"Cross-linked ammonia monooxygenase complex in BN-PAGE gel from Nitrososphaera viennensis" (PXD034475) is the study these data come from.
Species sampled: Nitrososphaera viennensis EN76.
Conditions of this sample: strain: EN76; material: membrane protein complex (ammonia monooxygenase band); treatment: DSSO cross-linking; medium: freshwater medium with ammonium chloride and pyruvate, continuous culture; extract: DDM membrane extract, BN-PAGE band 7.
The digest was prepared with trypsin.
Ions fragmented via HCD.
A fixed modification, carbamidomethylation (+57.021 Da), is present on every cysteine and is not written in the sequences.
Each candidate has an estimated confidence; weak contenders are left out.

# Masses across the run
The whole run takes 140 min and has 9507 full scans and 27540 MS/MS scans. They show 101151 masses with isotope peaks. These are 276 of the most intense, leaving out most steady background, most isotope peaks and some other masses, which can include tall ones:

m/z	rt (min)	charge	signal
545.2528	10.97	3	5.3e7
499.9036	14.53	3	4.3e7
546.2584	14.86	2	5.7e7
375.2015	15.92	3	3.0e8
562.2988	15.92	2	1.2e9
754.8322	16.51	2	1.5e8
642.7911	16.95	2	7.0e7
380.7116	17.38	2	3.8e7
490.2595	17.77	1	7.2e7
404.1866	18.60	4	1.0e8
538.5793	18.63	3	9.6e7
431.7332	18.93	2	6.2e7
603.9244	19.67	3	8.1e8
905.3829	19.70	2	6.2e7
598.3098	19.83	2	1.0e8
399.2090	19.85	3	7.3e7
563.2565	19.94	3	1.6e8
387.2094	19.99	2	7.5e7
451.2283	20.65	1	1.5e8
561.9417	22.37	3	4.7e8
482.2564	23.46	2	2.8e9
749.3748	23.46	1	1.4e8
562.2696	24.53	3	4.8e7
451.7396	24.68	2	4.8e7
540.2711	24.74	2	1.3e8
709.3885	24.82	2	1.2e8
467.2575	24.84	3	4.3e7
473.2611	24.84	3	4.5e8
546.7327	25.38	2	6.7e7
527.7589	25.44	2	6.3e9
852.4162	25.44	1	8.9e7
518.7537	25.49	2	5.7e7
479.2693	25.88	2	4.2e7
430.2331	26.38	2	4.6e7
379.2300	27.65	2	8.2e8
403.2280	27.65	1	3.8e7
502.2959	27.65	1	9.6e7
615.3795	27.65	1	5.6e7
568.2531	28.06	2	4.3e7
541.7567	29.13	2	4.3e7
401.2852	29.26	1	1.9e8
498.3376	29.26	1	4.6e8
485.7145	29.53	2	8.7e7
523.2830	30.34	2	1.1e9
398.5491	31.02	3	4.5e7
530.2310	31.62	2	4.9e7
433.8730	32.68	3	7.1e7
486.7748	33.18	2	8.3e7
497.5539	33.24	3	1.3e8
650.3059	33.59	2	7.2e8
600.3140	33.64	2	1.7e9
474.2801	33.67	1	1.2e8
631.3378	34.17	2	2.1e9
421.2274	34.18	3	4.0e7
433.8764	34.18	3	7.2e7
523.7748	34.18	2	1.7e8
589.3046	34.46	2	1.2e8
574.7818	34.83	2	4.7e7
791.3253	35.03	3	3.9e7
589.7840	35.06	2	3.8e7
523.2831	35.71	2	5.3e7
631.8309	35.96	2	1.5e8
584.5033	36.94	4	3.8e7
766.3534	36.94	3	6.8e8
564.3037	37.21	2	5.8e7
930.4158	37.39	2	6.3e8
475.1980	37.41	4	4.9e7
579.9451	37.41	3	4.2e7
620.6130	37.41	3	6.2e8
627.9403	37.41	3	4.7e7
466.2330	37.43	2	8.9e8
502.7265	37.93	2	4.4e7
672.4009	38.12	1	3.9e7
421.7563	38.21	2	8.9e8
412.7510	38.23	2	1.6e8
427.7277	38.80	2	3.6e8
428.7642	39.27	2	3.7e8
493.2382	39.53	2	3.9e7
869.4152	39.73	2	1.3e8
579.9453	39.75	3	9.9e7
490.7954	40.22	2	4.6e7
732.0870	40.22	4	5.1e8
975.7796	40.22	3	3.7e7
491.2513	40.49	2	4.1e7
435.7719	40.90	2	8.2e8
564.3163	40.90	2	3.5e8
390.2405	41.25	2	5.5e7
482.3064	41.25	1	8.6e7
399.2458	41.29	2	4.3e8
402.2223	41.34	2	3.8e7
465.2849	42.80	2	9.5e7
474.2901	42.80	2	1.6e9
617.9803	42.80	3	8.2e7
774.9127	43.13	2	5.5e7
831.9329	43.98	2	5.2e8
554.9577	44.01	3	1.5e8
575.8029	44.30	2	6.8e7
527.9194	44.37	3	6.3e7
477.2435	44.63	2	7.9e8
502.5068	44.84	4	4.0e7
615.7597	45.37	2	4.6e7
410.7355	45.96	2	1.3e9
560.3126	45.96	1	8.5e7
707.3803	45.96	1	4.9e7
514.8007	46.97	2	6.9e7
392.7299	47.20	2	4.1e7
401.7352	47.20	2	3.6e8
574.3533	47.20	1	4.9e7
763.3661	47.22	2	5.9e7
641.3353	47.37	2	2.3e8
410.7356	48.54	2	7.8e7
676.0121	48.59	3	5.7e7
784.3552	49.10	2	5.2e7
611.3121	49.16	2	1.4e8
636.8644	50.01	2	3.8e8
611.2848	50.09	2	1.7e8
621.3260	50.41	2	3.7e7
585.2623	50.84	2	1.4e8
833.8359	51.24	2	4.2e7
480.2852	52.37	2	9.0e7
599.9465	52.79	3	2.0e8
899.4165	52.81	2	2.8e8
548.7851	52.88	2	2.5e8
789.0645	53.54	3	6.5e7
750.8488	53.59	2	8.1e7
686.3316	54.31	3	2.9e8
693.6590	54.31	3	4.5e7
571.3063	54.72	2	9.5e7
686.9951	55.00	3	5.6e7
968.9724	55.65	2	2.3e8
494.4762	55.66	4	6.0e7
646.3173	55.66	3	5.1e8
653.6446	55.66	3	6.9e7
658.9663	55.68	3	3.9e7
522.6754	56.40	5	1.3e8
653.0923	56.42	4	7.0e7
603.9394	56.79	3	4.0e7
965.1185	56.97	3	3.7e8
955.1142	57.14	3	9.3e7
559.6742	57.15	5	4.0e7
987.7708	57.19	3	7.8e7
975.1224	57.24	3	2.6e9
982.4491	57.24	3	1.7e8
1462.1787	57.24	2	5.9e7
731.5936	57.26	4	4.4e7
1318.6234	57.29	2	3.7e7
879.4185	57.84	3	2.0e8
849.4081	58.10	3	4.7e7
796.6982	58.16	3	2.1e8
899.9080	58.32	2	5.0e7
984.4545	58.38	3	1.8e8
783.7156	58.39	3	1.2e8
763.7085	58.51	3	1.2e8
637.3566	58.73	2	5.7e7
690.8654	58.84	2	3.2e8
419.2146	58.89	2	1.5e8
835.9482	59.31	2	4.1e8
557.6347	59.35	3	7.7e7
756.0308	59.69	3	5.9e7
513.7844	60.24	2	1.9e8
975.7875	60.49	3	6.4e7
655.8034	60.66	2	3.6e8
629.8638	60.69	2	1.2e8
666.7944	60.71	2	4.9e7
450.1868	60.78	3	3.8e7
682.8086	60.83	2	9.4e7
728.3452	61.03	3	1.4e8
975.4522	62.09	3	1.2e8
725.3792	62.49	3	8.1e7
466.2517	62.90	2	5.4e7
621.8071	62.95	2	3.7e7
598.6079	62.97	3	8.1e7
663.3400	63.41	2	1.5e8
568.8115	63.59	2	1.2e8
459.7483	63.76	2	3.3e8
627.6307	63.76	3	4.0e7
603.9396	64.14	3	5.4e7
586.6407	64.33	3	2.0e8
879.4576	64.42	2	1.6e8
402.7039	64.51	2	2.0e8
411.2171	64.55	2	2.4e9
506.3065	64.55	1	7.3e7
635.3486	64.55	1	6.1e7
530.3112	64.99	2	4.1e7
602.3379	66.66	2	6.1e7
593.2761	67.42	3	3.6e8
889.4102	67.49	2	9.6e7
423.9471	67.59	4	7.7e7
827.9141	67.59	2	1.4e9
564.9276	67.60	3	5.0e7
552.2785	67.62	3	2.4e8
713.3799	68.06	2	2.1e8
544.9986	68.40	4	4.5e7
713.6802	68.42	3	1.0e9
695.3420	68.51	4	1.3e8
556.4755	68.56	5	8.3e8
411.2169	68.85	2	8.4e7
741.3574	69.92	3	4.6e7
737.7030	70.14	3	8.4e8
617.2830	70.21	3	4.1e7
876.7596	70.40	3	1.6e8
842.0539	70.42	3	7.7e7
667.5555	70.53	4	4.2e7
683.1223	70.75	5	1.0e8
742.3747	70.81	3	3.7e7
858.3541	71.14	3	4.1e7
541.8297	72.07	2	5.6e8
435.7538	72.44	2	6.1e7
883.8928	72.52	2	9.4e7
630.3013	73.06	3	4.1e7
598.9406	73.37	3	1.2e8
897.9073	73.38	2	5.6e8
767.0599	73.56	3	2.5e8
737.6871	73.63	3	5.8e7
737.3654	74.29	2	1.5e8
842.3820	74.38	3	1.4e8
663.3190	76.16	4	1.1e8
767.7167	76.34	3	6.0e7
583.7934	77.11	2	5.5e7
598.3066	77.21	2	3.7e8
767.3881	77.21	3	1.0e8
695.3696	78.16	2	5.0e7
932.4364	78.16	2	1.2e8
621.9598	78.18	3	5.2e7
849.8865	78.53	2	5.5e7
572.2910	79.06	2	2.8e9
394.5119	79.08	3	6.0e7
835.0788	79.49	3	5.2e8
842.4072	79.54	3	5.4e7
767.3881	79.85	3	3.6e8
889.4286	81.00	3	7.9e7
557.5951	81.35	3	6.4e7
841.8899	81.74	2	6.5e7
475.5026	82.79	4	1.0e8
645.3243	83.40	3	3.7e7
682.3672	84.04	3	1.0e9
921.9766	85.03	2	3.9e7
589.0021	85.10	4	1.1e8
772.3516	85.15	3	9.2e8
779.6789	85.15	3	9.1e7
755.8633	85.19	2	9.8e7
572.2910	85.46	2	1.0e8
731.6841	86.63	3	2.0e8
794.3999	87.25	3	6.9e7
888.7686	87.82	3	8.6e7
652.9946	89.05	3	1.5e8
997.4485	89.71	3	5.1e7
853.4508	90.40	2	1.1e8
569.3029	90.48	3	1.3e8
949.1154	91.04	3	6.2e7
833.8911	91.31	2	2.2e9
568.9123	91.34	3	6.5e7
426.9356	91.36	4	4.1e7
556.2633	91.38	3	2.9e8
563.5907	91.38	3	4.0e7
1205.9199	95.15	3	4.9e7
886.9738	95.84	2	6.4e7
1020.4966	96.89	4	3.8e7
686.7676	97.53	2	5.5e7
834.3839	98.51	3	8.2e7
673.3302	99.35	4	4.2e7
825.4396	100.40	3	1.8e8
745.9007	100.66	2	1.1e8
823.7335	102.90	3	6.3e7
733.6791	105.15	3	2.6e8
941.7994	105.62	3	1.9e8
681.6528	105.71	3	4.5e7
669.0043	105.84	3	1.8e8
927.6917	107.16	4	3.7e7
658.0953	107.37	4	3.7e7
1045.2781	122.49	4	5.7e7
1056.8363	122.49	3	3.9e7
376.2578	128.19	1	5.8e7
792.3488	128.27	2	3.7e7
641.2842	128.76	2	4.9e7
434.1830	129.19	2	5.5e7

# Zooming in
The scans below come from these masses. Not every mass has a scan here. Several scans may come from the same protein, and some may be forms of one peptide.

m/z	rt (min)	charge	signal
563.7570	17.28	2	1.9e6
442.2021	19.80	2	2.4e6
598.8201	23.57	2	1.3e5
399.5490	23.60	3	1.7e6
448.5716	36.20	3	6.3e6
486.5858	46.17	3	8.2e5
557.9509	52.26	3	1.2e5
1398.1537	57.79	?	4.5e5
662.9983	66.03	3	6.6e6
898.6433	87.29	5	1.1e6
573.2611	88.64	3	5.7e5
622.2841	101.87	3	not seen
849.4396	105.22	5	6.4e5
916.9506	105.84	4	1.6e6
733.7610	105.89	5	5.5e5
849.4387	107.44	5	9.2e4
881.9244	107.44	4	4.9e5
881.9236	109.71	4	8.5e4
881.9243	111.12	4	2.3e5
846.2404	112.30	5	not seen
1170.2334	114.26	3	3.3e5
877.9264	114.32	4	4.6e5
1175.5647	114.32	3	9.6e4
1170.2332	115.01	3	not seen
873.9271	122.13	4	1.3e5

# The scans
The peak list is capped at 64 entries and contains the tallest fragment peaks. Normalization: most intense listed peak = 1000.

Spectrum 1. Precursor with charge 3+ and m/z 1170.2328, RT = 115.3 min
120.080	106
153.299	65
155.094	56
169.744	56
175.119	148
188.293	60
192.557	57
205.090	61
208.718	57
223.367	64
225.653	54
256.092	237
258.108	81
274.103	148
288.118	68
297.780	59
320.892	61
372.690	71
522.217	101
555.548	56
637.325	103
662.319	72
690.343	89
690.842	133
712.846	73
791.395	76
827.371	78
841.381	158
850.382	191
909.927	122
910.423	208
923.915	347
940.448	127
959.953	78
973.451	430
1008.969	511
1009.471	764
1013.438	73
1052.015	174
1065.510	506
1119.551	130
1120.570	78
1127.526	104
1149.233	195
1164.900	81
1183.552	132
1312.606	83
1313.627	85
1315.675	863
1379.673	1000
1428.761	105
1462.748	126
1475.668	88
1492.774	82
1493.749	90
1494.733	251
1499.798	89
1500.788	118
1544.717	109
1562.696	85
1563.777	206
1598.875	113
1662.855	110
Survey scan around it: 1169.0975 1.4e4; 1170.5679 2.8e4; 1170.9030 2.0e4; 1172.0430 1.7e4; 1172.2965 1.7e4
Peak assignments: 175.119 (y1); 637.325 (y5); 940.448 (y8); 1183.552 (y10); 1379.673 (y12); 690.343 (y12^2); 1492.774 (y13); 1563.777 (y14); 1662.855 (y15); 274.103 (b3); 522.217 (b5); 827.371 (b8); 1013.438 (b9); 1312.606 (b11); 1475.668 (b12); 1562.696 (b13); 850.382 (b14^2); 923.915 (b15^2); 973.451 (b16^2); 1008.969 (b17^2); 1065.510 (b18^2); 1313.627 (b23^2); 1119.551 (y10-64); 1315.675 (y12-64); 1428.761 (y13-64); 1499.798 (y14-64); 256.092 (b3-18); 841.381 (b14-18^2); 791.395 (int. PAHWWL); 120.080 (imm. F); 690.842 (y12^2 M+1); 1009.471 (b17^2 M+1)
Top candidate: DSAFTPAHWWLYSHFVALPVGWGM(ox)VAIYDR
Certainty: 99%
Source protein: Ammonia monooxygenase, subunit C (amoC6, A0A060HNS7)

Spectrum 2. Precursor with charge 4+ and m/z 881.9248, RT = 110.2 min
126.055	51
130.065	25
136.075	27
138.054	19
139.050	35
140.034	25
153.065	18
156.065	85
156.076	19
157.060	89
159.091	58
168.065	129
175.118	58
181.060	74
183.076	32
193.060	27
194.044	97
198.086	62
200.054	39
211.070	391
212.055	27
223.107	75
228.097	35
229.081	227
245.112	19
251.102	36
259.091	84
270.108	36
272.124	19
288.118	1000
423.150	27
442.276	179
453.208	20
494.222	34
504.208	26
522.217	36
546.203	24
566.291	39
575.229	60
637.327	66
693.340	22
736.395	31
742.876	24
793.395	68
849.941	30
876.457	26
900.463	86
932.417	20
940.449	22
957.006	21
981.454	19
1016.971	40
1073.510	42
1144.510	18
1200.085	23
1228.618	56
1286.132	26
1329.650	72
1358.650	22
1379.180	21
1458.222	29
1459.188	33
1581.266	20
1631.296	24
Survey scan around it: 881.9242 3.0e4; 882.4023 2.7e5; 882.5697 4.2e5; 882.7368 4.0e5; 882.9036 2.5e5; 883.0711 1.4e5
Peak assignments: 175.118 (y1); 453.208 (y3); 566.291 (y4); 637.327 (y5); 736.395 (y6); 940.449 (y8); 522.217 (b5); 981.454 (b16^2); 1016.971 (b17^2); 1073.510 (b18^2); 1200.085 (b21^2); 876.457 (y8-64); 504.208 (b5-18); 494.222 (a5); 136.075 (imm. Y); 159.091 (imm. W)
Top candidate: DSAFTPAHWW(ox)LYSHFVALPVGWGM(ox)VAIYDR
Certainty: 15%
Competing matches: DSAFTPAHW(ox)WLYSHFVALPVGWGM(ox)VAIYDR (15%); something unlisted (70%)
Positional isomers that this scan does not fully resolve.
Source protein: Ammonia monooxygenase, subunit C (amoC6, A0A060HNS7), if the peptide is right

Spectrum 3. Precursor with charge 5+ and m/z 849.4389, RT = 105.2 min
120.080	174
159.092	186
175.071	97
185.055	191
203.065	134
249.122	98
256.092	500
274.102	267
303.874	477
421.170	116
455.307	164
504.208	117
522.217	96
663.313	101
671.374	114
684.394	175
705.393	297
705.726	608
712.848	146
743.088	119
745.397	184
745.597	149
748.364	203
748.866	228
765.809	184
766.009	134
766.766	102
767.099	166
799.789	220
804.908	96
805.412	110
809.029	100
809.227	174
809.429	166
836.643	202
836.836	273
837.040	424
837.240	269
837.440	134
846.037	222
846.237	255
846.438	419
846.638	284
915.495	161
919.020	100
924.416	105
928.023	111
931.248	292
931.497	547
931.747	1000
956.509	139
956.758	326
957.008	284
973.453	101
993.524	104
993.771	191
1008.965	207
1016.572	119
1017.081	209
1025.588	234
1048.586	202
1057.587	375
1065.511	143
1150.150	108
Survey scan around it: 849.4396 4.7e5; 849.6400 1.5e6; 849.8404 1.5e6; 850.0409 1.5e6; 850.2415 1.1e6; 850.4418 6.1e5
Compared with scan 1, the neutral mass is about 734.48 Da heavier. Recurring here: scan 1's b3, b5, b16^2, b17^2 and b18^2. Shifted by that mass, divided by the ion's charge: that scan's y12^2 to 1057.587 (y18^2 here).
Peak assignments: 455.307 (y7^2); 303.874 (y7^3); 1057.587 (y18^2); 705.393 (y18^3); 743.088 (y19^3); 766.766 (y20^3); 799.789 (y21^3); 809.029 (y34^5); 203.065 (b2); 274.102 (b3); 421.170 (b4); 522.217 (b5); 973.453 (b16^2); 1008.965 (b17^2); 1065.511 (b18^2); 1025.588 (y18-64^2); 1048.586 (y18-18^2); 185.055 (b2-18); 256.092 (b3-18); 504.208 (b5-18); 175.071 (a2); 836.643 (prec-64^5); 846.037 (prec-17^5); 120.080 (imm. F); 159.092 (imm. W); 705.726 (y18^3 M+1); 767.099 (y20^3 M+1); 809.227 (y34^5 M+1); 809.429 (y34^5 M+2); 846.237 (prec-17^5 M+1); 846.438 (prec-17^5 M+2); 846.638 (prec-17^5 M+3)
Top candidate: DSAFTPAHWWLYSHFVALPVGWGM(ox)VAIYDRRVPILR
Certainty: 90%
Source protein: Ammonia monooxygenase, subunit C (amoC6, A0A060HNS7)

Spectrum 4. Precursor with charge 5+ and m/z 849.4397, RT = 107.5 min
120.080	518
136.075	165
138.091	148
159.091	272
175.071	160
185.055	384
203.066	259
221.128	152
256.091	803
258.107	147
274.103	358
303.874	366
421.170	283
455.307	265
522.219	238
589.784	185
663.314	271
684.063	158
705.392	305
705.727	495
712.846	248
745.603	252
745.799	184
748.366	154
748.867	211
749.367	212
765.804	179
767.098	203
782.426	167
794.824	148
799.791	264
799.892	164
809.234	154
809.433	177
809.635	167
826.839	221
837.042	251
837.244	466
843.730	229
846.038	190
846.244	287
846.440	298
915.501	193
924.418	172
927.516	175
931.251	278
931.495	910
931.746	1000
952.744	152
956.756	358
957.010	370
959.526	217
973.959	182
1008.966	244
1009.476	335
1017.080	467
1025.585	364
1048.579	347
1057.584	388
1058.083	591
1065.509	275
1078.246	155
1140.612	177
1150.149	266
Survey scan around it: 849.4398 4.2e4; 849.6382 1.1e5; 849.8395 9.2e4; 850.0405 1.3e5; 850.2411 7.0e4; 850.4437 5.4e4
Same precursor as scan 3, but 2 min later. Shared peaks include scan 3's b5, b17^2, b18^2, y7^2, y7^3, y18^2, y18^3 and y21^3.
Peak assignments: 455.307 (y7^2); 303.874 (y7^3); 959.526 (y16^2); 1057.584 (y18^2); 705.392 (y18^3); 799.791 (y21^3); 794.824 (y33^5); 203.066 (b2); 274.103 (b3); 421.170 (b4); 522.219 (b5); 1008.966 (b17^2); 1065.509 (b18^2); 1025.585 (y18-64^2); 1048.579 (y18-18^2); 185.055 (b2-18); 256.091 (b3-18); 175.071 (a2); 846.038 (prec-17^5); 120.080 (imm. F); 136.075 (imm. Y); 159.091 (imm. W); 705.727 (y18^3 M+1); 846.244 (prec-17^5 M+1); 846.440 (prec-17^5 M+2); 1009.476 (b17^2 M+1); 1058.083 (y18^2 M+1)
Top candidate: DSAFTPAHWWLYSHFVALPVGWGM(ox)VAIYDRRVPILR
Certainty: 90%
Source protein: Ammonia monooxygenase, subunit C (amoC6, A0A060HNS7)

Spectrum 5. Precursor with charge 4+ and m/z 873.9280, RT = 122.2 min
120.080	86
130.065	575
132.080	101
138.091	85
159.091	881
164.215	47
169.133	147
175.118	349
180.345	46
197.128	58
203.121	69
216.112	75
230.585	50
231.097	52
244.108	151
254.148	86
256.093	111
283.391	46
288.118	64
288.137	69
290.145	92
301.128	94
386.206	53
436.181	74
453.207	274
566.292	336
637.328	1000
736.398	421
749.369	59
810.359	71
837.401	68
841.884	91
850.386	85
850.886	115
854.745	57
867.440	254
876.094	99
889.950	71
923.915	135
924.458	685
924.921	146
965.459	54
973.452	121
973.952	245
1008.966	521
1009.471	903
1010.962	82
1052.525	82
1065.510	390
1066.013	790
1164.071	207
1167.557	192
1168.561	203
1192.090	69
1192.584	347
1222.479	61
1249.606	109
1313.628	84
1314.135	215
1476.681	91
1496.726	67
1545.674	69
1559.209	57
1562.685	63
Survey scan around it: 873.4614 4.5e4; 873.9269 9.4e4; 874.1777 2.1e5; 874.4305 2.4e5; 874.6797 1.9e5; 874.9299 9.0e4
Against scan 1, this peptide measures about 15.99 Da lighter. Recurring here: scan 1's b14^2, b15^2, b16^2, b17^2, b18^2, b23^2, y1 and y5. Shifted by that mass: that scan's y8 to 924.458, y10 to 1167.557.
Peak assignments: 175.118 (y1); 290.145 (y2); 453.207 (y3); 566.292 (y4); 637.328 (y5); 736.398 (y6); 867.440 (y7); 924.458 (y8); 1167.557 (y10); 850.386 (b14^2); 923.915 (b15^2); 973.452 (b16^2); 1008.966 (b17^2); 1065.510 (b18^2); 1192.090 (b21^2); 1313.628 (b23^2); 876.094 (b23^3); 436.181 (y3-17); 1249.606 (y11-17); 256.093 (b3-18); 169.133 (int. PV-28); 197.128 (int. PV); 216.112 (int. GW-28); 244.108 (int. GW); 254.148 (int. PVG); 288.137 (int. GMV); 301.128 (int. GWG); 120.080 (imm. F); 159.091 (imm. W); 850.886 (b14^2 M+1); 973.952 (b16^2 M+1); 1009.471 (b17^2 M+1); 1066.013 (b18^2 M+1); 1168.561 (y10 M+1); 1314.135 (b23^2 M+1)
Top candidate: DSAFTPAHWWLYSHFVALPVGWGMVAIYDR
Certainty: 99%
Source protein: Ammonia monooxygenase, subunit C (amoC6, A0A060HNS7)

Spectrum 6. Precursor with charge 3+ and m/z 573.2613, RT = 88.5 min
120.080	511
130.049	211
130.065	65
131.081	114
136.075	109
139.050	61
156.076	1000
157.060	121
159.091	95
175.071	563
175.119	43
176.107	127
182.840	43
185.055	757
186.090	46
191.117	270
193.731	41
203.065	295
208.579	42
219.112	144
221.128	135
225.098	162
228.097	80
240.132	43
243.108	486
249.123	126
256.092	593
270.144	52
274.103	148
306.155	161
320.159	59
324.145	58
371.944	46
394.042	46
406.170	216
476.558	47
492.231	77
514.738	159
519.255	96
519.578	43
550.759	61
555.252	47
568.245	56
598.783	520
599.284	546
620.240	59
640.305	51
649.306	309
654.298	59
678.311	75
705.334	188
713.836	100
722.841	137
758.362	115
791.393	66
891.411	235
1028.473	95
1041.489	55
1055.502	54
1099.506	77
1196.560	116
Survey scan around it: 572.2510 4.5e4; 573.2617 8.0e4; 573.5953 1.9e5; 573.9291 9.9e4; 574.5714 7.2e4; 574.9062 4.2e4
Peak assignments: 156.076 (y1); 243.108 (y2); 406.170 (y3); 519.255 (y4); 705.334 (y5); 891.411 (y6); 1028.473 (y7); 514.738 (y7^2); 1099.506 (y8); 1196.560 (y9); 598.783 (y9^2); 649.306 (y10^2); 722.841 (y11^2); 758.362 (y12^2); 203.065 (b2); 274.103 (b3); 225.098 (y2-18); 640.305 (y10-18^2); 713.836 (y11-18^2); 185.055 (b2-18); 256.092 (b3-18); 175.071 (a2); 191.117 (int. AF-28); 219.112 (int. AF); 221.128 (int. FT-28); 249.123 (int. FT); 270.144 (int. TPA); 306.155 (int. PAH); 320.159 (int. AFT); 324.145 (int. HW); 492.231 (int. PAHW); 678.311 (int. PAHWW); 791.393 (int. PAHWWL); 120.080 (imm. F); 136.075 (imm. Y); 159.091 (imm. W); 599.284 (y9^2 M+1)
Top candidate: DSAFTPAHWWLYSH
Certainty: 99%
Source protein: Ammonia monooxygenase, subunit C (amoC6, A0A060HNS7)

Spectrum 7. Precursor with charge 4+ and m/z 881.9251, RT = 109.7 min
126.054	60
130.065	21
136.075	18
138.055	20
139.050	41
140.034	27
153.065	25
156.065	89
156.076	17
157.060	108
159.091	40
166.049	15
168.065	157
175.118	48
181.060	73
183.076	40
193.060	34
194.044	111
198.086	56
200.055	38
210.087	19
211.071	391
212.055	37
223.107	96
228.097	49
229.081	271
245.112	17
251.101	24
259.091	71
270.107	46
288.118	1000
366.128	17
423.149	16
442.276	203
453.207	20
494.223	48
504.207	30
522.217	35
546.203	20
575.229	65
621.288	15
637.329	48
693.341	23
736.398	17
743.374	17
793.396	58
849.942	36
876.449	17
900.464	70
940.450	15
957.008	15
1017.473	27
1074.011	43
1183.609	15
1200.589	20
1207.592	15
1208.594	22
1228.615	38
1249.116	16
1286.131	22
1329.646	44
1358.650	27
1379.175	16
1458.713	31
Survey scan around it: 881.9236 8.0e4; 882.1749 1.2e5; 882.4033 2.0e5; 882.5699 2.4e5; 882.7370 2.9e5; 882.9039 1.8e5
Peak assignments: 175.118 (y1); 453.207 (y3); 637.329 (y5); 736.398 (y6); 940.450 (y8); 522.217 (b5); 876.449 (y8-64); 504.207 (b5-18); 494.223 (a5); 136.075 (imm. Y); 159.091 (imm. W)
Top candidate: DSAFTPAHW(ox)WLYSHFVALPVGWGM(ox)VAIYDR
Certainty: 10%
Competing matches: DSAFTPAHWW(ox)LYSHFVALPVGWGM(ox)VAIYDR (10%); DSAFTPAHWWLYSHFVALPVGW(ox)GM(ox)VAIYDR (10%); something unlisted (70%)
Positional isomers that this scan does not fully resolve.
Source protein: Ammonia monooxygenase, subunit C (amoC6, A0A060HNS7), if the peptide is right

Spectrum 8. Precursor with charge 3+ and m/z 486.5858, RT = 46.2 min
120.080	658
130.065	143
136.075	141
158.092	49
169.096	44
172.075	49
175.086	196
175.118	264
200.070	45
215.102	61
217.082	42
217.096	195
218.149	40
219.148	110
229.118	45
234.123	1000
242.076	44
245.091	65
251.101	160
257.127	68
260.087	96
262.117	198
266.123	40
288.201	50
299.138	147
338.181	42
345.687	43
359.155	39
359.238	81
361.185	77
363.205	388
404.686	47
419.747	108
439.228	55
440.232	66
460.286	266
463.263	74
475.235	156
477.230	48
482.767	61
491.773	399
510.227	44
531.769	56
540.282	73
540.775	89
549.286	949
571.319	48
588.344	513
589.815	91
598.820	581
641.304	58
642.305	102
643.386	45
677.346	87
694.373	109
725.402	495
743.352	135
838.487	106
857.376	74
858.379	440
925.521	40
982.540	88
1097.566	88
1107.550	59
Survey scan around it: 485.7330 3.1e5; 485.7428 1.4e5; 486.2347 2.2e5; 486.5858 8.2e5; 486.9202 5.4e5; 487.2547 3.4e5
Peak assignments: 175.118 (y1); 288.201 (y2); 359.238 (y3); 460.286 (y4); 588.344 (y5); 725.402 (y6); 363.205 (y6^2); 838.487 (y7); 419.747 (y7^2); 925.521 (y8); 463.263 (y8^2); 982.540 (y9); 491.773 (y9^2); 1097.566 (y10); 549.286 (y10^2); 598.820 (y11^2); 262.117 (b2); 361.185 (b3); 158.092 (y1-17); 571.319 (y5-17); 482.767 (y9-18^2); 540.282 (y10-18^2); 540.775 (y10-17^2); 589.815 (y11-18^2); 245.091 (b2-17); 234.123 (a2); 215.102 (int. VD); 242.076 (int. DGS-18); 260.087 (int. DGS); 266.123 (int. HQ); 338.181 (int. SLH); 359.155 (int. VDGS); 120.080 (imm. F)
Top candidate: NFVDGSLHQTAIR
Certainty: 99%
Source protein: Ammonia monooxygenase, subunit C (amoC6, A0A060HNS7)

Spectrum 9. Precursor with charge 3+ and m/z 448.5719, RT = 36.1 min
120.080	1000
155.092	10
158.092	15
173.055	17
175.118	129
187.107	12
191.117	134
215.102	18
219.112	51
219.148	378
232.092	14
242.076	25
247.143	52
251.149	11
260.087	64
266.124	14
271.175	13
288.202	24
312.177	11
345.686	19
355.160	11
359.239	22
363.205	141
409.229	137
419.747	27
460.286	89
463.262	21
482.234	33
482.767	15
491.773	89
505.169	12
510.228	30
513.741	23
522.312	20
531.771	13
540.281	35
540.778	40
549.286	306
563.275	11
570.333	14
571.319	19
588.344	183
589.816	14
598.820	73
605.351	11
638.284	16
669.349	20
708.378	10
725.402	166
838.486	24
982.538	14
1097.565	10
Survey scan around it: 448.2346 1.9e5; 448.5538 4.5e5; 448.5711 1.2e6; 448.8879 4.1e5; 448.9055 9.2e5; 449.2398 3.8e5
Against scan 8, the neutral mass is about 114.04 Da lighter. Recurring here: scan 8's y7, y7^2, y8^2, y9, y9^2, y10, y10^2 and y11^2. Shifted by that mass: scan 8's b3 to 247.143 (b2 here).
Peak assignments: 175.118 (y1); 288.202 (y2); 359.239 (y3); 460.286 (y4); 588.344 (y5); 725.402 (y6); 363.205 (y6^2); 838.486 (y7); 419.747 (y7^2); 463.262 (y8^2); 982.538 (y9); 491.773 (y9^2); 1097.565 (y10); 549.286 (y10^2); 598.820 (y11^2); 247.143 (b2); 158.092 (y1-17); 271.175 (y2-17); 570.333 (y5-18); 571.319 (y5-17); 708.378 (y6-17); 482.767 (y9-18^2); 540.281 (y10-18^2); 540.778 (y10-17^2); 589.816 (y11-18^2); 219.148 (a2); 173.055 (int. DG); 187.107 (int. VD-28); 215.102 (int. VD); 242.076 (int. DGS-18); 251.149 (int. LH); 260.087 (int. DGS); 266.124 (int. HQ); 120.080 (imm. F)
Top candidate: FVDGSLHQTAIR
Certainty: 99%
Source protein: Ammonia monooxygenase, subunit C (amoC6, A0A060HNS7)

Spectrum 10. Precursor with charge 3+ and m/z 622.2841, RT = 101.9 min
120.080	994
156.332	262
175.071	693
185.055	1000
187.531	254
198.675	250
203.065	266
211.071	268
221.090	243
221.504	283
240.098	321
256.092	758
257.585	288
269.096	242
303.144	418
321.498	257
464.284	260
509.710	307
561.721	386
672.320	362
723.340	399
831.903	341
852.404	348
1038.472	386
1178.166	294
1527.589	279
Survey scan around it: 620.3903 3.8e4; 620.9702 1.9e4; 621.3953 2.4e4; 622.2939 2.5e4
Against scan 6, the neutral mass is about 147.07 Da heavier. Recurring here: that scan's b2. Moved by the same mass, divided by the ion's charge: scan 6's y1 to 303.144 (y2 here), y5 to 852.404 (y6 here), y6 to 1038.472 (y7 here), y9^2 to 672.320 (y10^2 here), y12^2 to 831.903 (y13^2 here).
Peak assignments: 303.144 (y2); 852.404 (y6); 1038.472 (y7); 672.320 (y10^2); 831.903 (y13^2); 203.065 (b2); 185.055 (b2-18); 256.092 (b3-18); 175.071 (a2); 120.080 (imm. F)
Top candidate: DSAFTPAHWWLYSHF
Certainty: 90%
Source protein: Ammonia monooxygenase, subunit C (amoC6, A0A060HNS7)

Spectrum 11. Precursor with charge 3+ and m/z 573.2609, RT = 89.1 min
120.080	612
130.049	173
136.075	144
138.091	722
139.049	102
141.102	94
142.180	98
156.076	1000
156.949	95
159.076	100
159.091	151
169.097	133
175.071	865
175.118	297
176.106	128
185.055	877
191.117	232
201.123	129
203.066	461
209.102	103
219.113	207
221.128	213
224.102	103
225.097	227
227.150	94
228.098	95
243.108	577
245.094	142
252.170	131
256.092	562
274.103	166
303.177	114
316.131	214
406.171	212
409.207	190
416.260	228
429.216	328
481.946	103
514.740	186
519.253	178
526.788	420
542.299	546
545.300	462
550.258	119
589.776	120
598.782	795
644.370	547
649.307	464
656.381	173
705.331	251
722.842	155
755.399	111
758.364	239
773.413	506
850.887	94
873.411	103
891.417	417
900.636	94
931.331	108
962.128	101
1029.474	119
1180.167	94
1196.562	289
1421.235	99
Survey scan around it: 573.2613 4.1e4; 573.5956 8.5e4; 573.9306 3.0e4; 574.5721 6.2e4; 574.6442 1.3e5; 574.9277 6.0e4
Same precursor as scan 6. The peaks in common include scan 6's y5, y6, y7^2, y9, y9^2, y10^2, y11^2 and y12^2.
Peak assignments: 156.076 (y1); 243.108 (y2); 406.171 (y3); 519.253 (y4); 705.331 (y5); 891.417 (y6); 514.740 (y7^2); 550.258 (y8^2); 1196.562 (y9); 598.782 (y9^2); 649.307 (y10^2); 722.842 (y11^2); 758.364 (y12^2); 203.066 (b2); 274.103 (b3); 225.097 (y2-18); 873.411 (y6-18); 589.776 (y9-18^2); 185.055 (b2-18); 256.092 (b3-18); 175.071 (a2); 141.102 (int. PA-28); 159.076 (int. SA); 169.097 (int. PA); 191.117 (int. AF-28); 209.102 (int. AH); 219.113 (int. AF); 120.080 (imm. F); 136.075 (imm. Y); 159.091 (imm. W)
Top candidate: DSAFTPAHWWLYSH
Certainty: 99%
Source protein: Ammonia monooxygenase, subunit C (amoC6, A0A060HNS7)

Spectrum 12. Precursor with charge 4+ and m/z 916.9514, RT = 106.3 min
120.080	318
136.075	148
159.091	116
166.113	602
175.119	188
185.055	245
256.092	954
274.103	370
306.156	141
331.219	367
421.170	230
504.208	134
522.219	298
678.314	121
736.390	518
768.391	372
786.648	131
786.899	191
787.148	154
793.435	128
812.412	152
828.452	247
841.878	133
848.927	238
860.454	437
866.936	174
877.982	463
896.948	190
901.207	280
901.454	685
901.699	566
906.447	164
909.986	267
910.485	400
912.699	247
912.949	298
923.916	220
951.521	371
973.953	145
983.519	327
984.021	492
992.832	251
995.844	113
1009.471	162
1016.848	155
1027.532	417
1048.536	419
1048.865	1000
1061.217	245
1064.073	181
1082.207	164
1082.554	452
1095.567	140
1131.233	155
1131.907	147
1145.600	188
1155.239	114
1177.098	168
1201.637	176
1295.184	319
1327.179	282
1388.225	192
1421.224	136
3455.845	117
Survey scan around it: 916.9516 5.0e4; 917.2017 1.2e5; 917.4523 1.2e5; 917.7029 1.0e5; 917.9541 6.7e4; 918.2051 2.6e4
Against scan 1, this peptide measures about 156.10 Da heavier. Shared peaks include that scan's b3, b5, b15^2 and y1. Moved by the same mass, divided by the ion's charge: that scan's y5 to 793.435 (y6 here), y12^2 to 768.391 (y13^2 here).
Peak assignments: 175.119 (y1); 331.219 (y2); 166.113 (y2^2); 793.435 (y6); 768.391 (y13^2); 860.454 (y15^2); 909.986 (y16^2); 983.519 (y17^2); 1095.567 (y19^2); 1177.098 (y20^2); 1048.536 (y26^3); 1082.207 (y27^3); 1131.233 (y28^3); 274.103 (b3); 421.170 (b4); 522.219 (b5); 923.916 (b15^2); 736.390 (y13-64^2); 828.452 (y15-64^2); 877.982 (y16-64^2); 951.521 (y17-64^2); 185.055 (b2-18); 256.092 (b3-18); 504.208 (b5-18); 912.699 (prec-17^4); 306.156 (int. PAH); 678.314 (int. PAHWW); 120.080 (imm. F); 136.075 (imm. Y); 159.091 (imm. W); 910.485 (y16^2 M+1); 912.949 (prec-17^4 M+1); 984.021 (y17^2 M+1); 1048.865 (y26^3 M+1)
Top candidate: DSAFTPAHWWLYSHFVALPVGWGM(ox)VAIYDRR
Certainty: 90%
Source protein: Ammonia monooxygenase, subunit C (amoC6, A0A060HNS7)

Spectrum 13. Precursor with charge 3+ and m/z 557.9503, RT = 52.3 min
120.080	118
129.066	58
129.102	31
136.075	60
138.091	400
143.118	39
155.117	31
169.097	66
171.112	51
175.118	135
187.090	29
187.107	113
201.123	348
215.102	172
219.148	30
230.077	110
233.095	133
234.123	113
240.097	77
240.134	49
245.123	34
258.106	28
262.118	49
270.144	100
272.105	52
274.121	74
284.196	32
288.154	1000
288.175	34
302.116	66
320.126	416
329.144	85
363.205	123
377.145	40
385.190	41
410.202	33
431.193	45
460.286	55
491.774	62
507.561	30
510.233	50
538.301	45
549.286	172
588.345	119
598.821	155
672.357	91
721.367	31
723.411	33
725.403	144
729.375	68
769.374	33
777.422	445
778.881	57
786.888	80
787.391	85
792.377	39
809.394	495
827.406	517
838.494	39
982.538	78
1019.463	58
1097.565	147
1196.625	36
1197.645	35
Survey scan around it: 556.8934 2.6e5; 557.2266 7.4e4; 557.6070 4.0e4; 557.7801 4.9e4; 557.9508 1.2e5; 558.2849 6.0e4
Against scan 8, the neutral mass is about 214.09 Da heavier. Shared peaks include that scan's y6, y6^2, y7, y9, y9^2, y10, y10^2 and y11^2.
Peak assignments: 175.118 (y1); 460.286 (y4); 588.345 (y5); 725.403 (y6); 363.205 (y6^2); 838.494 (y7); 982.538 (y9); 491.774 (y9^2); 1097.565 (y10); 549.286 (y10^2); 1196.625 (y11); 598.821 (y11^2); 672.357 (y12^2); 729.375 (y13^2); 786.888 (y14^2); 215.102 (b2); 329.144 (b3); 187.107 (a2); 377.145 (int. DNF); 120.080 (imm. F); 787.391 (y14^2 M+1)
Top candidate: VDNFVDGSLHQTAIR
Certainty: 99%
Source protein: Ammonia monooxygenase, subunit C (amoC6, A0A060HNS7)

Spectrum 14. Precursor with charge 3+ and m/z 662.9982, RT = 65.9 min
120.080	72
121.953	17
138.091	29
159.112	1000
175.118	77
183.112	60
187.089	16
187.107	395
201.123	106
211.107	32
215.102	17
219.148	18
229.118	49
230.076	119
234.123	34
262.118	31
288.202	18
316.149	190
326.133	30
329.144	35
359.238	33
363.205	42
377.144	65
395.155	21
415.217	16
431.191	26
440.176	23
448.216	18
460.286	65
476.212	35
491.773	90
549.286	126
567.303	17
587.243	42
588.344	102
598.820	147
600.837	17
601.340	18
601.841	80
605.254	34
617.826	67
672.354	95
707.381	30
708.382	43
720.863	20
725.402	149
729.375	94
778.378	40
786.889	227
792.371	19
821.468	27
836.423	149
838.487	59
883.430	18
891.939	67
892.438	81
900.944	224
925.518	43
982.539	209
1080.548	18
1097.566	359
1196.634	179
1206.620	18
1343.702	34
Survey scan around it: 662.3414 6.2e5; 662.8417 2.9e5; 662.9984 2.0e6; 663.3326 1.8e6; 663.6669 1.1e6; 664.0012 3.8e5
Compared with scan 13, the neutral mass is about 315.14 Da heavier. Recurring here: scan 13's y9^2, y10, y10^2, y11, y11^2, y12^2, y13^2 and y14^2.
Peak assignments: 175.118 (y1); 288.202 (y2); 359.238 (y3); 460.286 (y4); 588.344 (y5); 725.402 (y6); 363.205 (y6^2); 838.487 (y7); 925.518 (y8); 982.539 (y9); 491.773 (y9^2); 1097.566 (y10); 549.286 (y10^2); 1196.634 (y11); 598.820 (y11^2); 1343.702 (y12); 672.354 (y12^2); 729.375 (y13^2); 786.889 (y14^2); 836.423 (y15^2); 900.944 (y16^2); 187.107 (b2); 316.149 (b3); 415.217 (b4); 708.382 (y6-17); 1080.548 (y10-17); 720.863 (y13-17^2); 778.378 (y14-17^2); 891.939 (y16-18^2); 892.438 (y16-17^2); 159.112 (a2); 183.112 (int. SL-18); 201.123 (int. SL); 211.107 (int. VE-18); 215.102 (int. VD); 229.118 (int. VE); 230.076 (int. DN); 234.123 (int. NF-28); 262.118 (int. NF); 329.144 (int. VDN); 377.144 (int. DNF); 476.212 (int. VDNF); 120.080 (imm. F)
Top candidate: SVEVDNFVDGSLHQTAIR
Certainty: 99%
Source protein: Ammonia monooxygenase, subunit C (amoC6, A0A060HNS7)

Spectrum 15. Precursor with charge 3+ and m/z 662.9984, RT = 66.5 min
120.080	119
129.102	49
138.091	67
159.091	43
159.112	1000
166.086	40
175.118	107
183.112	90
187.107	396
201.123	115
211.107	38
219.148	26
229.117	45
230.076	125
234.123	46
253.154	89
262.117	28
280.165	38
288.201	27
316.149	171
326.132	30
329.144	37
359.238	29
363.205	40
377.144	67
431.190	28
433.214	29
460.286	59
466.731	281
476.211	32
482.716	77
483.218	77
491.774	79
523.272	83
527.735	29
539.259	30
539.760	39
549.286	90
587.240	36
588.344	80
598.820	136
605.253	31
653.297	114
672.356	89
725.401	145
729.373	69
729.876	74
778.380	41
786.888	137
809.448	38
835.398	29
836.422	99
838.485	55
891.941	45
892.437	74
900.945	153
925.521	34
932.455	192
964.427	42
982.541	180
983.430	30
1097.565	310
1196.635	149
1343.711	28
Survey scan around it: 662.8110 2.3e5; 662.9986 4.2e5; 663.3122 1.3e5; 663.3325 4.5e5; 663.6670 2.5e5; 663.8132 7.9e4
Same precursor as scan 14. The peaks in common include scan 14's y11, y11^2, y12, y12^2, y13^2, y14^2, y15^2 and y16^2.
Peak assignments: 175.118 (y1); 288.201 (y2); 359.238 (y3); 460.286 (y4); 588.344 (y5); 725.401 (y6); 363.205 (y6^2); 838.485 (y7); 925.521 (y8); 982.541 (y9); 491.774 (y9^2); 1097.565 (y10); 549.286 (y10^2); 1196.635 (y11); 598.820 (y11^2); 1343.711 (y12); 672.356 (y12^2); 729.373 (y13^2); 786.888 (y14^2); 836.422 (y15^2); 900.945 (y16^2); 187.107 (b2); 316.149 (b3); 778.380 (y14-17^2); 891.941 (y16-18^2); 892.437 (y16-17^2); 159.112 (a2); 183.112 (int. SL-18); 201.123 (int. SL); 211.107 (int. VE-18); 229.117 (int. VE); 230.076 (int. DN); 234.123 (int. NF-28); 262.117 (int. NF); 329.144 (int. VDN); 377.144 (int. DNF); 476.211 (int. VDNF); 120.080 (imm. F); 729.876 (y13^2 M+1)
Top candidate: SVEVDNFVDGSLHQTAIR
Certainty: 99%
Source protein: Ammonia monooxygenase, subunit C (amoC6, A0A060HNS7)

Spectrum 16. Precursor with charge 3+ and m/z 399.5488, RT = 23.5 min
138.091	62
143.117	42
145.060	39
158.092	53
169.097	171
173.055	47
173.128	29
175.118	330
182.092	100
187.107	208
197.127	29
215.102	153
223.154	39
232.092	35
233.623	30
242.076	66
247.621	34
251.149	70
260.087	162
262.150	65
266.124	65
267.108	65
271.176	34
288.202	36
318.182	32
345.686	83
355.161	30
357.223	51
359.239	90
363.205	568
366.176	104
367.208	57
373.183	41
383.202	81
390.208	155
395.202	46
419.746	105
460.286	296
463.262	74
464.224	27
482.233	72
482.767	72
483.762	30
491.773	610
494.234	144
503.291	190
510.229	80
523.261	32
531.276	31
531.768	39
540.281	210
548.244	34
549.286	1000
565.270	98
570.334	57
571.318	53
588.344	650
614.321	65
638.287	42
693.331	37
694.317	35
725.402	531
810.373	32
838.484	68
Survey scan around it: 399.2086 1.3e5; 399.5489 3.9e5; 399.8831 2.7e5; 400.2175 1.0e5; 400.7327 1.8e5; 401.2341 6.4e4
Compared with scan 9, this peptide measures about 147.07 Da lighter. Shared peaks include that scan's y5, y6, y6^2, y7, y7^2, y8^2, y9^2 and y10^2.
Peak assignments: 175.118 (y1); 288.202 (y2); 359.239 (y3); 460.286 (y4); 588.344 (y5); 725.402 (y6); 363.205 (y6^2); 838.484 (y7); 419.746 (y7^2); 463.262 (y8^2); 491.773 (y9^2); 549.286 (y10^2); 215.102 (b2); 158.092 (y1-17); 271.176 (y2-17); 570.334 (y5-18); 571.318 (y5-17); 482.767 (y9-18^2); 540.281 (y10-18^2); 187.107 (a2); 145.060 (int. GS); 173.055 (int. DG); 223.154 (int. LH-28); 242.076 (int. DGS-18); 251.149 (int. LH); 260.087 (int. DGS); 266.124 (int. HQ); 395.202 (int. GSLH)
Top candidate: VDGSLHQTAIR
Certainty: 99%
Source protein: Ammonia monooxygenase, subunit C (amoC6, A0A060HNS7)

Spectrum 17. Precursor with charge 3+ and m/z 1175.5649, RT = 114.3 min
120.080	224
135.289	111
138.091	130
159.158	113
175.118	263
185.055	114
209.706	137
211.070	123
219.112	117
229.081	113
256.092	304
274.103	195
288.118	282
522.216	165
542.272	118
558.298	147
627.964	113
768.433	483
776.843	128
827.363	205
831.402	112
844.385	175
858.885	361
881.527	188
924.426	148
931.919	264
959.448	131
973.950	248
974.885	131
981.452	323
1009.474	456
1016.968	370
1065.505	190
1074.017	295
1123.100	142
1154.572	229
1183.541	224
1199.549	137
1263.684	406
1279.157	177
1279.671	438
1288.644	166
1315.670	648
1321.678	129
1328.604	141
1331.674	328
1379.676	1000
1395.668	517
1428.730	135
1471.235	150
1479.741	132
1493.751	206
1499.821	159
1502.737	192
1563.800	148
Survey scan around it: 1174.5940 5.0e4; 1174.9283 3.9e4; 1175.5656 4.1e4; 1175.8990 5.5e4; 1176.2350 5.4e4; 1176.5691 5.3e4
Peak assignments: 175.118 (y1); 1183.541 (y10); 1379.676 (y12); 1563.800 (y14); 274.103 (b3); 522.216 (b5); 827.363 (b8); 1328.604 (b11); 931.919 (b15^2); 981.452 (b16^2); 1016.968 (b17^2); 1315.670 (y12-64); 185.055 (b2-18); 256.092 (b3-18); 120.080 (imm. F)
Top candidate: DSAFTPAHW(ox)WLYSHFVALPVGWGM(ox)VAIYDR
Certainty: 15%
Competing matches: DSAFTPAHWW(ox)LYSHFVALPVGWGM(ox)VAIYDR (15%); something unlisted (70%)
Positional isomers that this scan does not fully resolve.
Source protein: Ammonia monooxygenase, subunit C (amoC6, A0A060HNS7), if the peptide is right

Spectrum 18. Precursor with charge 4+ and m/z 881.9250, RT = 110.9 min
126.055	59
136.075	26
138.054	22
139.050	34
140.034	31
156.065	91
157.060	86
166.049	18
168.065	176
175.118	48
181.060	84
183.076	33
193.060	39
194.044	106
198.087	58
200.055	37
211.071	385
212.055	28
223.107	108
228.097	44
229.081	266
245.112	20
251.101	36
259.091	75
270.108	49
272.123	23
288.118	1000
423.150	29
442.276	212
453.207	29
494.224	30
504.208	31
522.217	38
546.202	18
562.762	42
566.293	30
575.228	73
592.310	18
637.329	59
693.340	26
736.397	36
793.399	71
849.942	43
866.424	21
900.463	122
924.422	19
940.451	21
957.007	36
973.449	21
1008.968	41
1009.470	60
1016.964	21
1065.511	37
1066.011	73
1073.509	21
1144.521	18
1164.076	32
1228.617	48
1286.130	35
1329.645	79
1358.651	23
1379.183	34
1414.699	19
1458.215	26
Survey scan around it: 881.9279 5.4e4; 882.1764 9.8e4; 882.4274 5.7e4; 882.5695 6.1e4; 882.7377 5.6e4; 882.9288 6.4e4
Peak assignments: 175.118 (y1); 453.207 (y3); 566.293 (y4); 637.329 (y5); 736.397 (y6); 522.217 (b5); 973.449 (b16^2); 1008.968 (b17^2); 1065.511 (b18^2); 562.762 (y9-18^2); 504.208 (b5-18); 494.224 (a5); 136.075 (imm. Y); 1009.470 (b17^2 M+1); 1066.011 (b18^2 M+1)
Top candidate: DSAFTPAHWWLYSHFVALPVGWGM(diox)VAIYDR
Certainty: 20%
Competing matches: DSAFTPAHWWLYSHFVALPVGW(diox)GMVAIYDR (15%); something unlisted (65%)
Positional isomers that this scan does not fully resolve.
Source protein: Ammonia monooxygenase, subunit C (amoC6, A0A060HNS7), if the peptide is right

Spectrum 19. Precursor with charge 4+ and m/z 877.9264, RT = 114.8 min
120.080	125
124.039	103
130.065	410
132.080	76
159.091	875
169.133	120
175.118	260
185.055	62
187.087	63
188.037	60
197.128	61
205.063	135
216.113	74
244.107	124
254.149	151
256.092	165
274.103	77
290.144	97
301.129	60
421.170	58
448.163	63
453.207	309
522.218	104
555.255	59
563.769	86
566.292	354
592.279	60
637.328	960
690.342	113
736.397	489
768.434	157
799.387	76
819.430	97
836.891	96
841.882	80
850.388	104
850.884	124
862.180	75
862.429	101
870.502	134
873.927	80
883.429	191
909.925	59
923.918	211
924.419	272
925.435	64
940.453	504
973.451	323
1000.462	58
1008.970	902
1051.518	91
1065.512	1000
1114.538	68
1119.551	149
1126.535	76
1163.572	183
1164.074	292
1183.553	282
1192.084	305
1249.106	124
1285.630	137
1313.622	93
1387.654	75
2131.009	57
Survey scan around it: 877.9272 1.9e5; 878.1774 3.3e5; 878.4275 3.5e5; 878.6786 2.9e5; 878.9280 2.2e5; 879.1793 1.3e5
Same neutral mass as scan 1, at another charge. The peaks in common include scan 1's b17^2, b18^2, b23^2, y1, y5, y8, y10 and y12^2.
Peak assignments: 175.118 (y1); 290.144 (y2); 453.207 (y3); 566.292 (y4); 637.328 (y5); 736.397 (y6); 883.429 (y7); 940.453 (y8); 1126.535 (y9); 563.769 (y9^2); 1183.553 (y10); 592.279 (y10^2); 690.342 (y12^2); 274.103 (b3); 421.170 (b4); 522.218 (b5); 850.388 (b14^2); 923.918 (b15^2); 973.451 (b16^2); 1008.970 (b17^2); 1065.512 (b18^2); 1163.572 (b20^2); 1192.084 (b21^2); 1313.622 (b23^2); 819.430 (y7-64); 555.255 (y9-17^2); 1119.551 (y10-64); 185.055 (b2-18); 256.092 (b3-18); 169.133 (int. PV-28); 197.128 (int. PV); 205.063 (int. GM(ox)); 216.113 (int. GW-28); 244.107 (int. GW); 254.149 (int. PVG); 301.129 (int. GWG); 448.163 (int. GWGM(ox)); 120.080 (imm. F); 159.091 (imm. W); 850.884 (b14^2 M+1); 924.419 (b15^2 M+1); 1164.074 (b20^2 M+1)
Top candidate: DSAFTPAHWWLYSHFVALPVGWGM(ox)VAIYDR
Certainty: 99%
Source protein: Ammonia monooxygenase, subunit C (amoC6, A0A060HNS7)

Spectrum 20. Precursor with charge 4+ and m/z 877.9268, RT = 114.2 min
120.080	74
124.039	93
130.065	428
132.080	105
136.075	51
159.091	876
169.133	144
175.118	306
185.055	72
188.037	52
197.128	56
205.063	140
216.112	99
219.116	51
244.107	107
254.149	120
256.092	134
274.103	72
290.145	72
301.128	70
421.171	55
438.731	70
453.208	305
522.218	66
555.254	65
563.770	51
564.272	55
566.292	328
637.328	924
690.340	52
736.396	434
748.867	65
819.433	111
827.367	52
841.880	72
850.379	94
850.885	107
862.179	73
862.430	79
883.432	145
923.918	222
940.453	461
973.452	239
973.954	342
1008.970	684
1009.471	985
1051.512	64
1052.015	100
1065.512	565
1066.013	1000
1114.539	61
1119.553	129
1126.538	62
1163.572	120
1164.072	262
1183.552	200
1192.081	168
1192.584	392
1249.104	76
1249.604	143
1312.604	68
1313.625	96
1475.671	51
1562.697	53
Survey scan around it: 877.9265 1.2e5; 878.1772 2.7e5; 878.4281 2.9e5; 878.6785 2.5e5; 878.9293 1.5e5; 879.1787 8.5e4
Same neutral mass as scan 1, at another charge. Recurring here: scan 1's b17^2, b18^2, b23^2, y1, y5, y8, y10 and y12^2.
Peak assignments: 175.118 (y1); 290.145 (y2); 453.208 (y3); 566.292 (y4); 637.328 (y5); 736.396 (y6); 883.432 (y7); 940.453 (y8); 1126.538 (y9); 563.770 (y9^2); 1183.552 (y10); 690.340 (y12^2); 274.103 (b3); 421.171 (b4); 522.218 (b5); 827.367 (b8); 1312.604 (b11); 1475.671 (b12); 1562.697 (b13); 850.379 (b14^2); 923.918 (b15^2); 973.452 (b16^2); 1008.970 (b17^2); 1065.512 (b18^2); 1163.572 (b20^2); 1192.081 (b21^2); 1313.625 (b23^2); 819.433 (y7-64); 555.254 (y9-17^2); 1119.553 (y10-64); 185.055 (b2-18); 256.092 (b3-18); 169.133 (int. PV-28); 197.128 (int. PV); 205.063 (int. GM(ox)); 216.112 (int. GW-28); 244.107 (int. GW); 254.149 (int. PVG); 301.128 (int. GWG); 120.080 (imm. F); 136.075 (imm. Y); 159.091 (imm. W); 564.272 (y9^2 M+1); 850.885 (b14^2 M+1); 973.954 (b16^2 M+1); 1009.471 (b17^2 M+1); 1066.013 (b18^2 M+1); 1164.072 (b20^2 M+1); 1192.584 (b21^2 M+1)
Top candidate: DSAFTPAHWWLYSHFVALPVGWGM(ox)VAIYDR
Certainty: 99%
Source protein: Ammonia monooxygenase, subunit C (amoC6, A0A060HNS7)

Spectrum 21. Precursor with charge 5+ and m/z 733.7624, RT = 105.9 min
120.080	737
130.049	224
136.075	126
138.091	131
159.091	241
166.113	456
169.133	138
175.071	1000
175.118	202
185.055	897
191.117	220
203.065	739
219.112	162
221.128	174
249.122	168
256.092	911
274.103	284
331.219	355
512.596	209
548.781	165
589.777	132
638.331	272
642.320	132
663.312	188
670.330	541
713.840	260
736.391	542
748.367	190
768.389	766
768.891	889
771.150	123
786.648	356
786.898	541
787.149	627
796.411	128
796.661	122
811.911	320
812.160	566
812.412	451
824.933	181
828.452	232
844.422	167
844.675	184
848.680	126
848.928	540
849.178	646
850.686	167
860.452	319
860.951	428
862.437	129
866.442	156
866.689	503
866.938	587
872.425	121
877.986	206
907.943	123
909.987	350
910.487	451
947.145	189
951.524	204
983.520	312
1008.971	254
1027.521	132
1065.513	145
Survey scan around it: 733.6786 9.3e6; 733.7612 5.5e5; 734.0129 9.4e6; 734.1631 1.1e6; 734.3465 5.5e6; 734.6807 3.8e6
Same neutral mass as scan 12, in a different charge state and at about the same time. Shared peaks include scan 12's b3, y1, y2, y2^2, y13^2, y15^2, y16^2 and y17^2.
Peak assignments: 175.118 (y1); 331.219 (y2); 166.113 (y2^2); 548.781 (y9^2); 670.330 (y11^2); 768.389 (y13^2); 512.596 (y13^3); 824.933 (y14^2); 860.452 (y15^2); 909.987 (y16^2); 983.520 (y17^2); 203.065 (b2); 274.103 (b3); 1008.971 (b17^2); 1065.513 (b18^2); 638.331 (y11-64^2); 736.391 (y13-64^2); 828.452 (y15-64^2); 877.986 (y16-64^2); 951.524 (y17-64^2); 185.055 (b2-18); 256.092 (b3-18); 175.071 (a2); 191.117 (int. AF-28); 219.112 (int. AF); 221.128 (int. FT-28); 249.122 (int. FT); 120.080 (imm. F); 136.075 (imm. Y); 159.091 (imm. W); 768.891 (y13^2 M+1); 860.951 (y15^2 M+1); 910.487 (y16^2 M+1)
Top candidate: DSAFTPAHWWLYSHFVALPVGWGM(ox)VAIYDRR
Certainty: 90%
Source protein: Ammonia monooxygenase, subunit C (amoC6, A0A060HNS7)

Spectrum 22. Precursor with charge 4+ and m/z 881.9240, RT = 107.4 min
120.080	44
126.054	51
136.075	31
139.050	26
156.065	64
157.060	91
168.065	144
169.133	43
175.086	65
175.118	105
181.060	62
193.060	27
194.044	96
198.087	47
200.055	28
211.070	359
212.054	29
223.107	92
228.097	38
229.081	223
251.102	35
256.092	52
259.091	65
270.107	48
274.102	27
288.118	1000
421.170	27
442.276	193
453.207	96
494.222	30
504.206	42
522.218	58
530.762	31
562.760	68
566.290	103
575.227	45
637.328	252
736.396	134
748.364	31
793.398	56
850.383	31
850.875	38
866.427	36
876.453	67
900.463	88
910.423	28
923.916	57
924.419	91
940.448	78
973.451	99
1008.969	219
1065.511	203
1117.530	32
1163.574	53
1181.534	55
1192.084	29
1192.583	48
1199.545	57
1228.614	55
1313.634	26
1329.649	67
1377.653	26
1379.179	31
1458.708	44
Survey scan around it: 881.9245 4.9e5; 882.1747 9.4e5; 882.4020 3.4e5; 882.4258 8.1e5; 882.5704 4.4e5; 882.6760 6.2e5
Relative to scan 20, the neutral mass is about 15.99 Da heavier. Shared peaks include scan 20's b20^2, b21^2, y1, y3, y4, y5, y6 and y8.
Peak assignments: 175.118 (y1); 453.207 (y3); 566.290 (y4); 637.328 (y5); 736.396 (y6); 940.448 (y8); 274.102 (b3); 421.170 (b4); 522.218 (b5); 850.383 (b14^2); 923.916 (b15^2); 973.451 (b16^2); 1008.969 (b17^2); 1065.511 (b18^2); 1163.574 (b20^2); 1192.084 (b21^2); 1117.530 (b29^3); 876.453 (y8-64); 562.760 (y9-18^2); 1377.653 (y12-18); 256.092 (b3-18); 504.206 (b5-18); 494.222 (a5); 120.080 (imm. F); 136.075 (imm. Y); 924.419 (b15^2 M+1); 1192.583 (b21^2 M+1)
Top candidate: DSAFTPAHWWLYSHFVALPVGW(ox)GM(ox)VAIYDR
Certainty: 75%
Competing matches: something unlisted (25%)
Source protein: Ammonia monooxygenase, subunit C (amoC6, A0A060HNS7), if the peptide is right

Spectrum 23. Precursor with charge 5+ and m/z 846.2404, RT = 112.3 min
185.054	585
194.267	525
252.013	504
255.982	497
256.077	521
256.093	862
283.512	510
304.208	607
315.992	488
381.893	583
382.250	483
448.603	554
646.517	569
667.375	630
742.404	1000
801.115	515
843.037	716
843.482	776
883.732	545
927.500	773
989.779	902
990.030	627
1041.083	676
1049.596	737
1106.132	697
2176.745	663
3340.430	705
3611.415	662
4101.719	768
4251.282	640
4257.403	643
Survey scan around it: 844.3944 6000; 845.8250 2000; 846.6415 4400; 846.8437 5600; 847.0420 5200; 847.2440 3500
Peak assignments: 1049.596 (y18^2); 1106.132 (y19^2); 843.482 (y22^3); 1041.083 (y18-17^2); 185.054 (b2-18); 256.093 (b3-18)
Top candidate: DSAFTPAHWWLYSHFVALPVGWGMVAIYDRRVPILR
Certainty: 60%
Competing matches: something unlisted (40%)
Source protein: Ammonia monooxygenase, subunit C (amoC6, A0A060HNS7), if the peptide is right

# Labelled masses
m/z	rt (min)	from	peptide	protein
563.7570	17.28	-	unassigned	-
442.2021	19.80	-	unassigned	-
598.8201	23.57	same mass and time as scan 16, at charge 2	VDGSLHQTAIR	amoC6
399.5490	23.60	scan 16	VDGSLHQTAIR	amoC6
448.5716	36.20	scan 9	FVDGSLHQTAIR	amoC6
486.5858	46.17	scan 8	NFVDGSLHQTAIR	amoC6
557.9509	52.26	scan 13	VDNFVDGSLHQTAIR	amoC6
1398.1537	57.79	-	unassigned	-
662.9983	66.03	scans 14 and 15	SVEVDNFVDGSLHQTAIR	amoC6
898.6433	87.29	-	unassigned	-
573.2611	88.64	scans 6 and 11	DSAFTPAHWWLYSH	amoC6
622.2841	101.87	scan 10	DSAFTPAHWWLYSHF	amoC6
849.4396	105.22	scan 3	DSAFTPAHWWLYSHFVALPVGWGM(ox)VAIYDRRVPILR	amoC6
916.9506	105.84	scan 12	DSAFTPAHWWLYSHFVALPVGWGM(ox)VAIYDRR	amoC6
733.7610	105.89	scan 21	DSAFTPAHWWLYSHFVALPVGWGM(ox)VAIYDRR	amoC6
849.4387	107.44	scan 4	DSAFTPAHWWLYSHFVALPVGWGM(ox)VAIYDRRVPILR	amoC6
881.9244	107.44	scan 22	DSAFTPAHWWLYSHFVALPVGW(ox)GM(ox)VAIYDR (uncertain)	amoC6, if the peptide is right
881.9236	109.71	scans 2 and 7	DSAFTPAHWW(ox)LYSHFVALPVGWGM(ox)VAIYDR (only a guess)	amoC6, if the peptide is right
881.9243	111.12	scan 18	DSAFTPAHWWLYSHFVALPVGWGM(diox)VAIYDR (only a guess)	amoC6, if the peptide is right
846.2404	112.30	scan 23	DSAFTPAHWWLYSHFVALPVGWGMVAIYDRRVPILR (uncertain)	amoC6, if the peptide is right
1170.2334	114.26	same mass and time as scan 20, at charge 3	DSAFTPAHWWLYSHFVALPVGWGM(ox)VAIYDR	amoC6
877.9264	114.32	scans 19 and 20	DSAFTPAHWWLYSHFVALPVGWGM(ox)VAIYDR	amoC6
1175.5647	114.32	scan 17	DSAFTPAHW(ox)WLYSHFVALPVGWGM(ox)VAIYDR (only a guess)	amoC6, if the peptide is right
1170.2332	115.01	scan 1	DSAFTPAHWWLYSHFVALPVGWGM(ox)VAIYDR	amoC6
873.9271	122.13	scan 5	DSAFTPAHWWLYSHFVALPVGWGMVAIYDR	amoC6

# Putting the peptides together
- Scans 1, 3, 4, 5, 6, 8, 9, 10, 11, 12, 13, 14, 15, 16, 19, 20 and 21: 10 peptides of Ammonia monooxygenase, subunit C (amoC6, A0A060HNS7). These scans cover residues 33-86 of its 187 residues. Scans 2, 7, 17, 18, 22 and 23 may belong here too.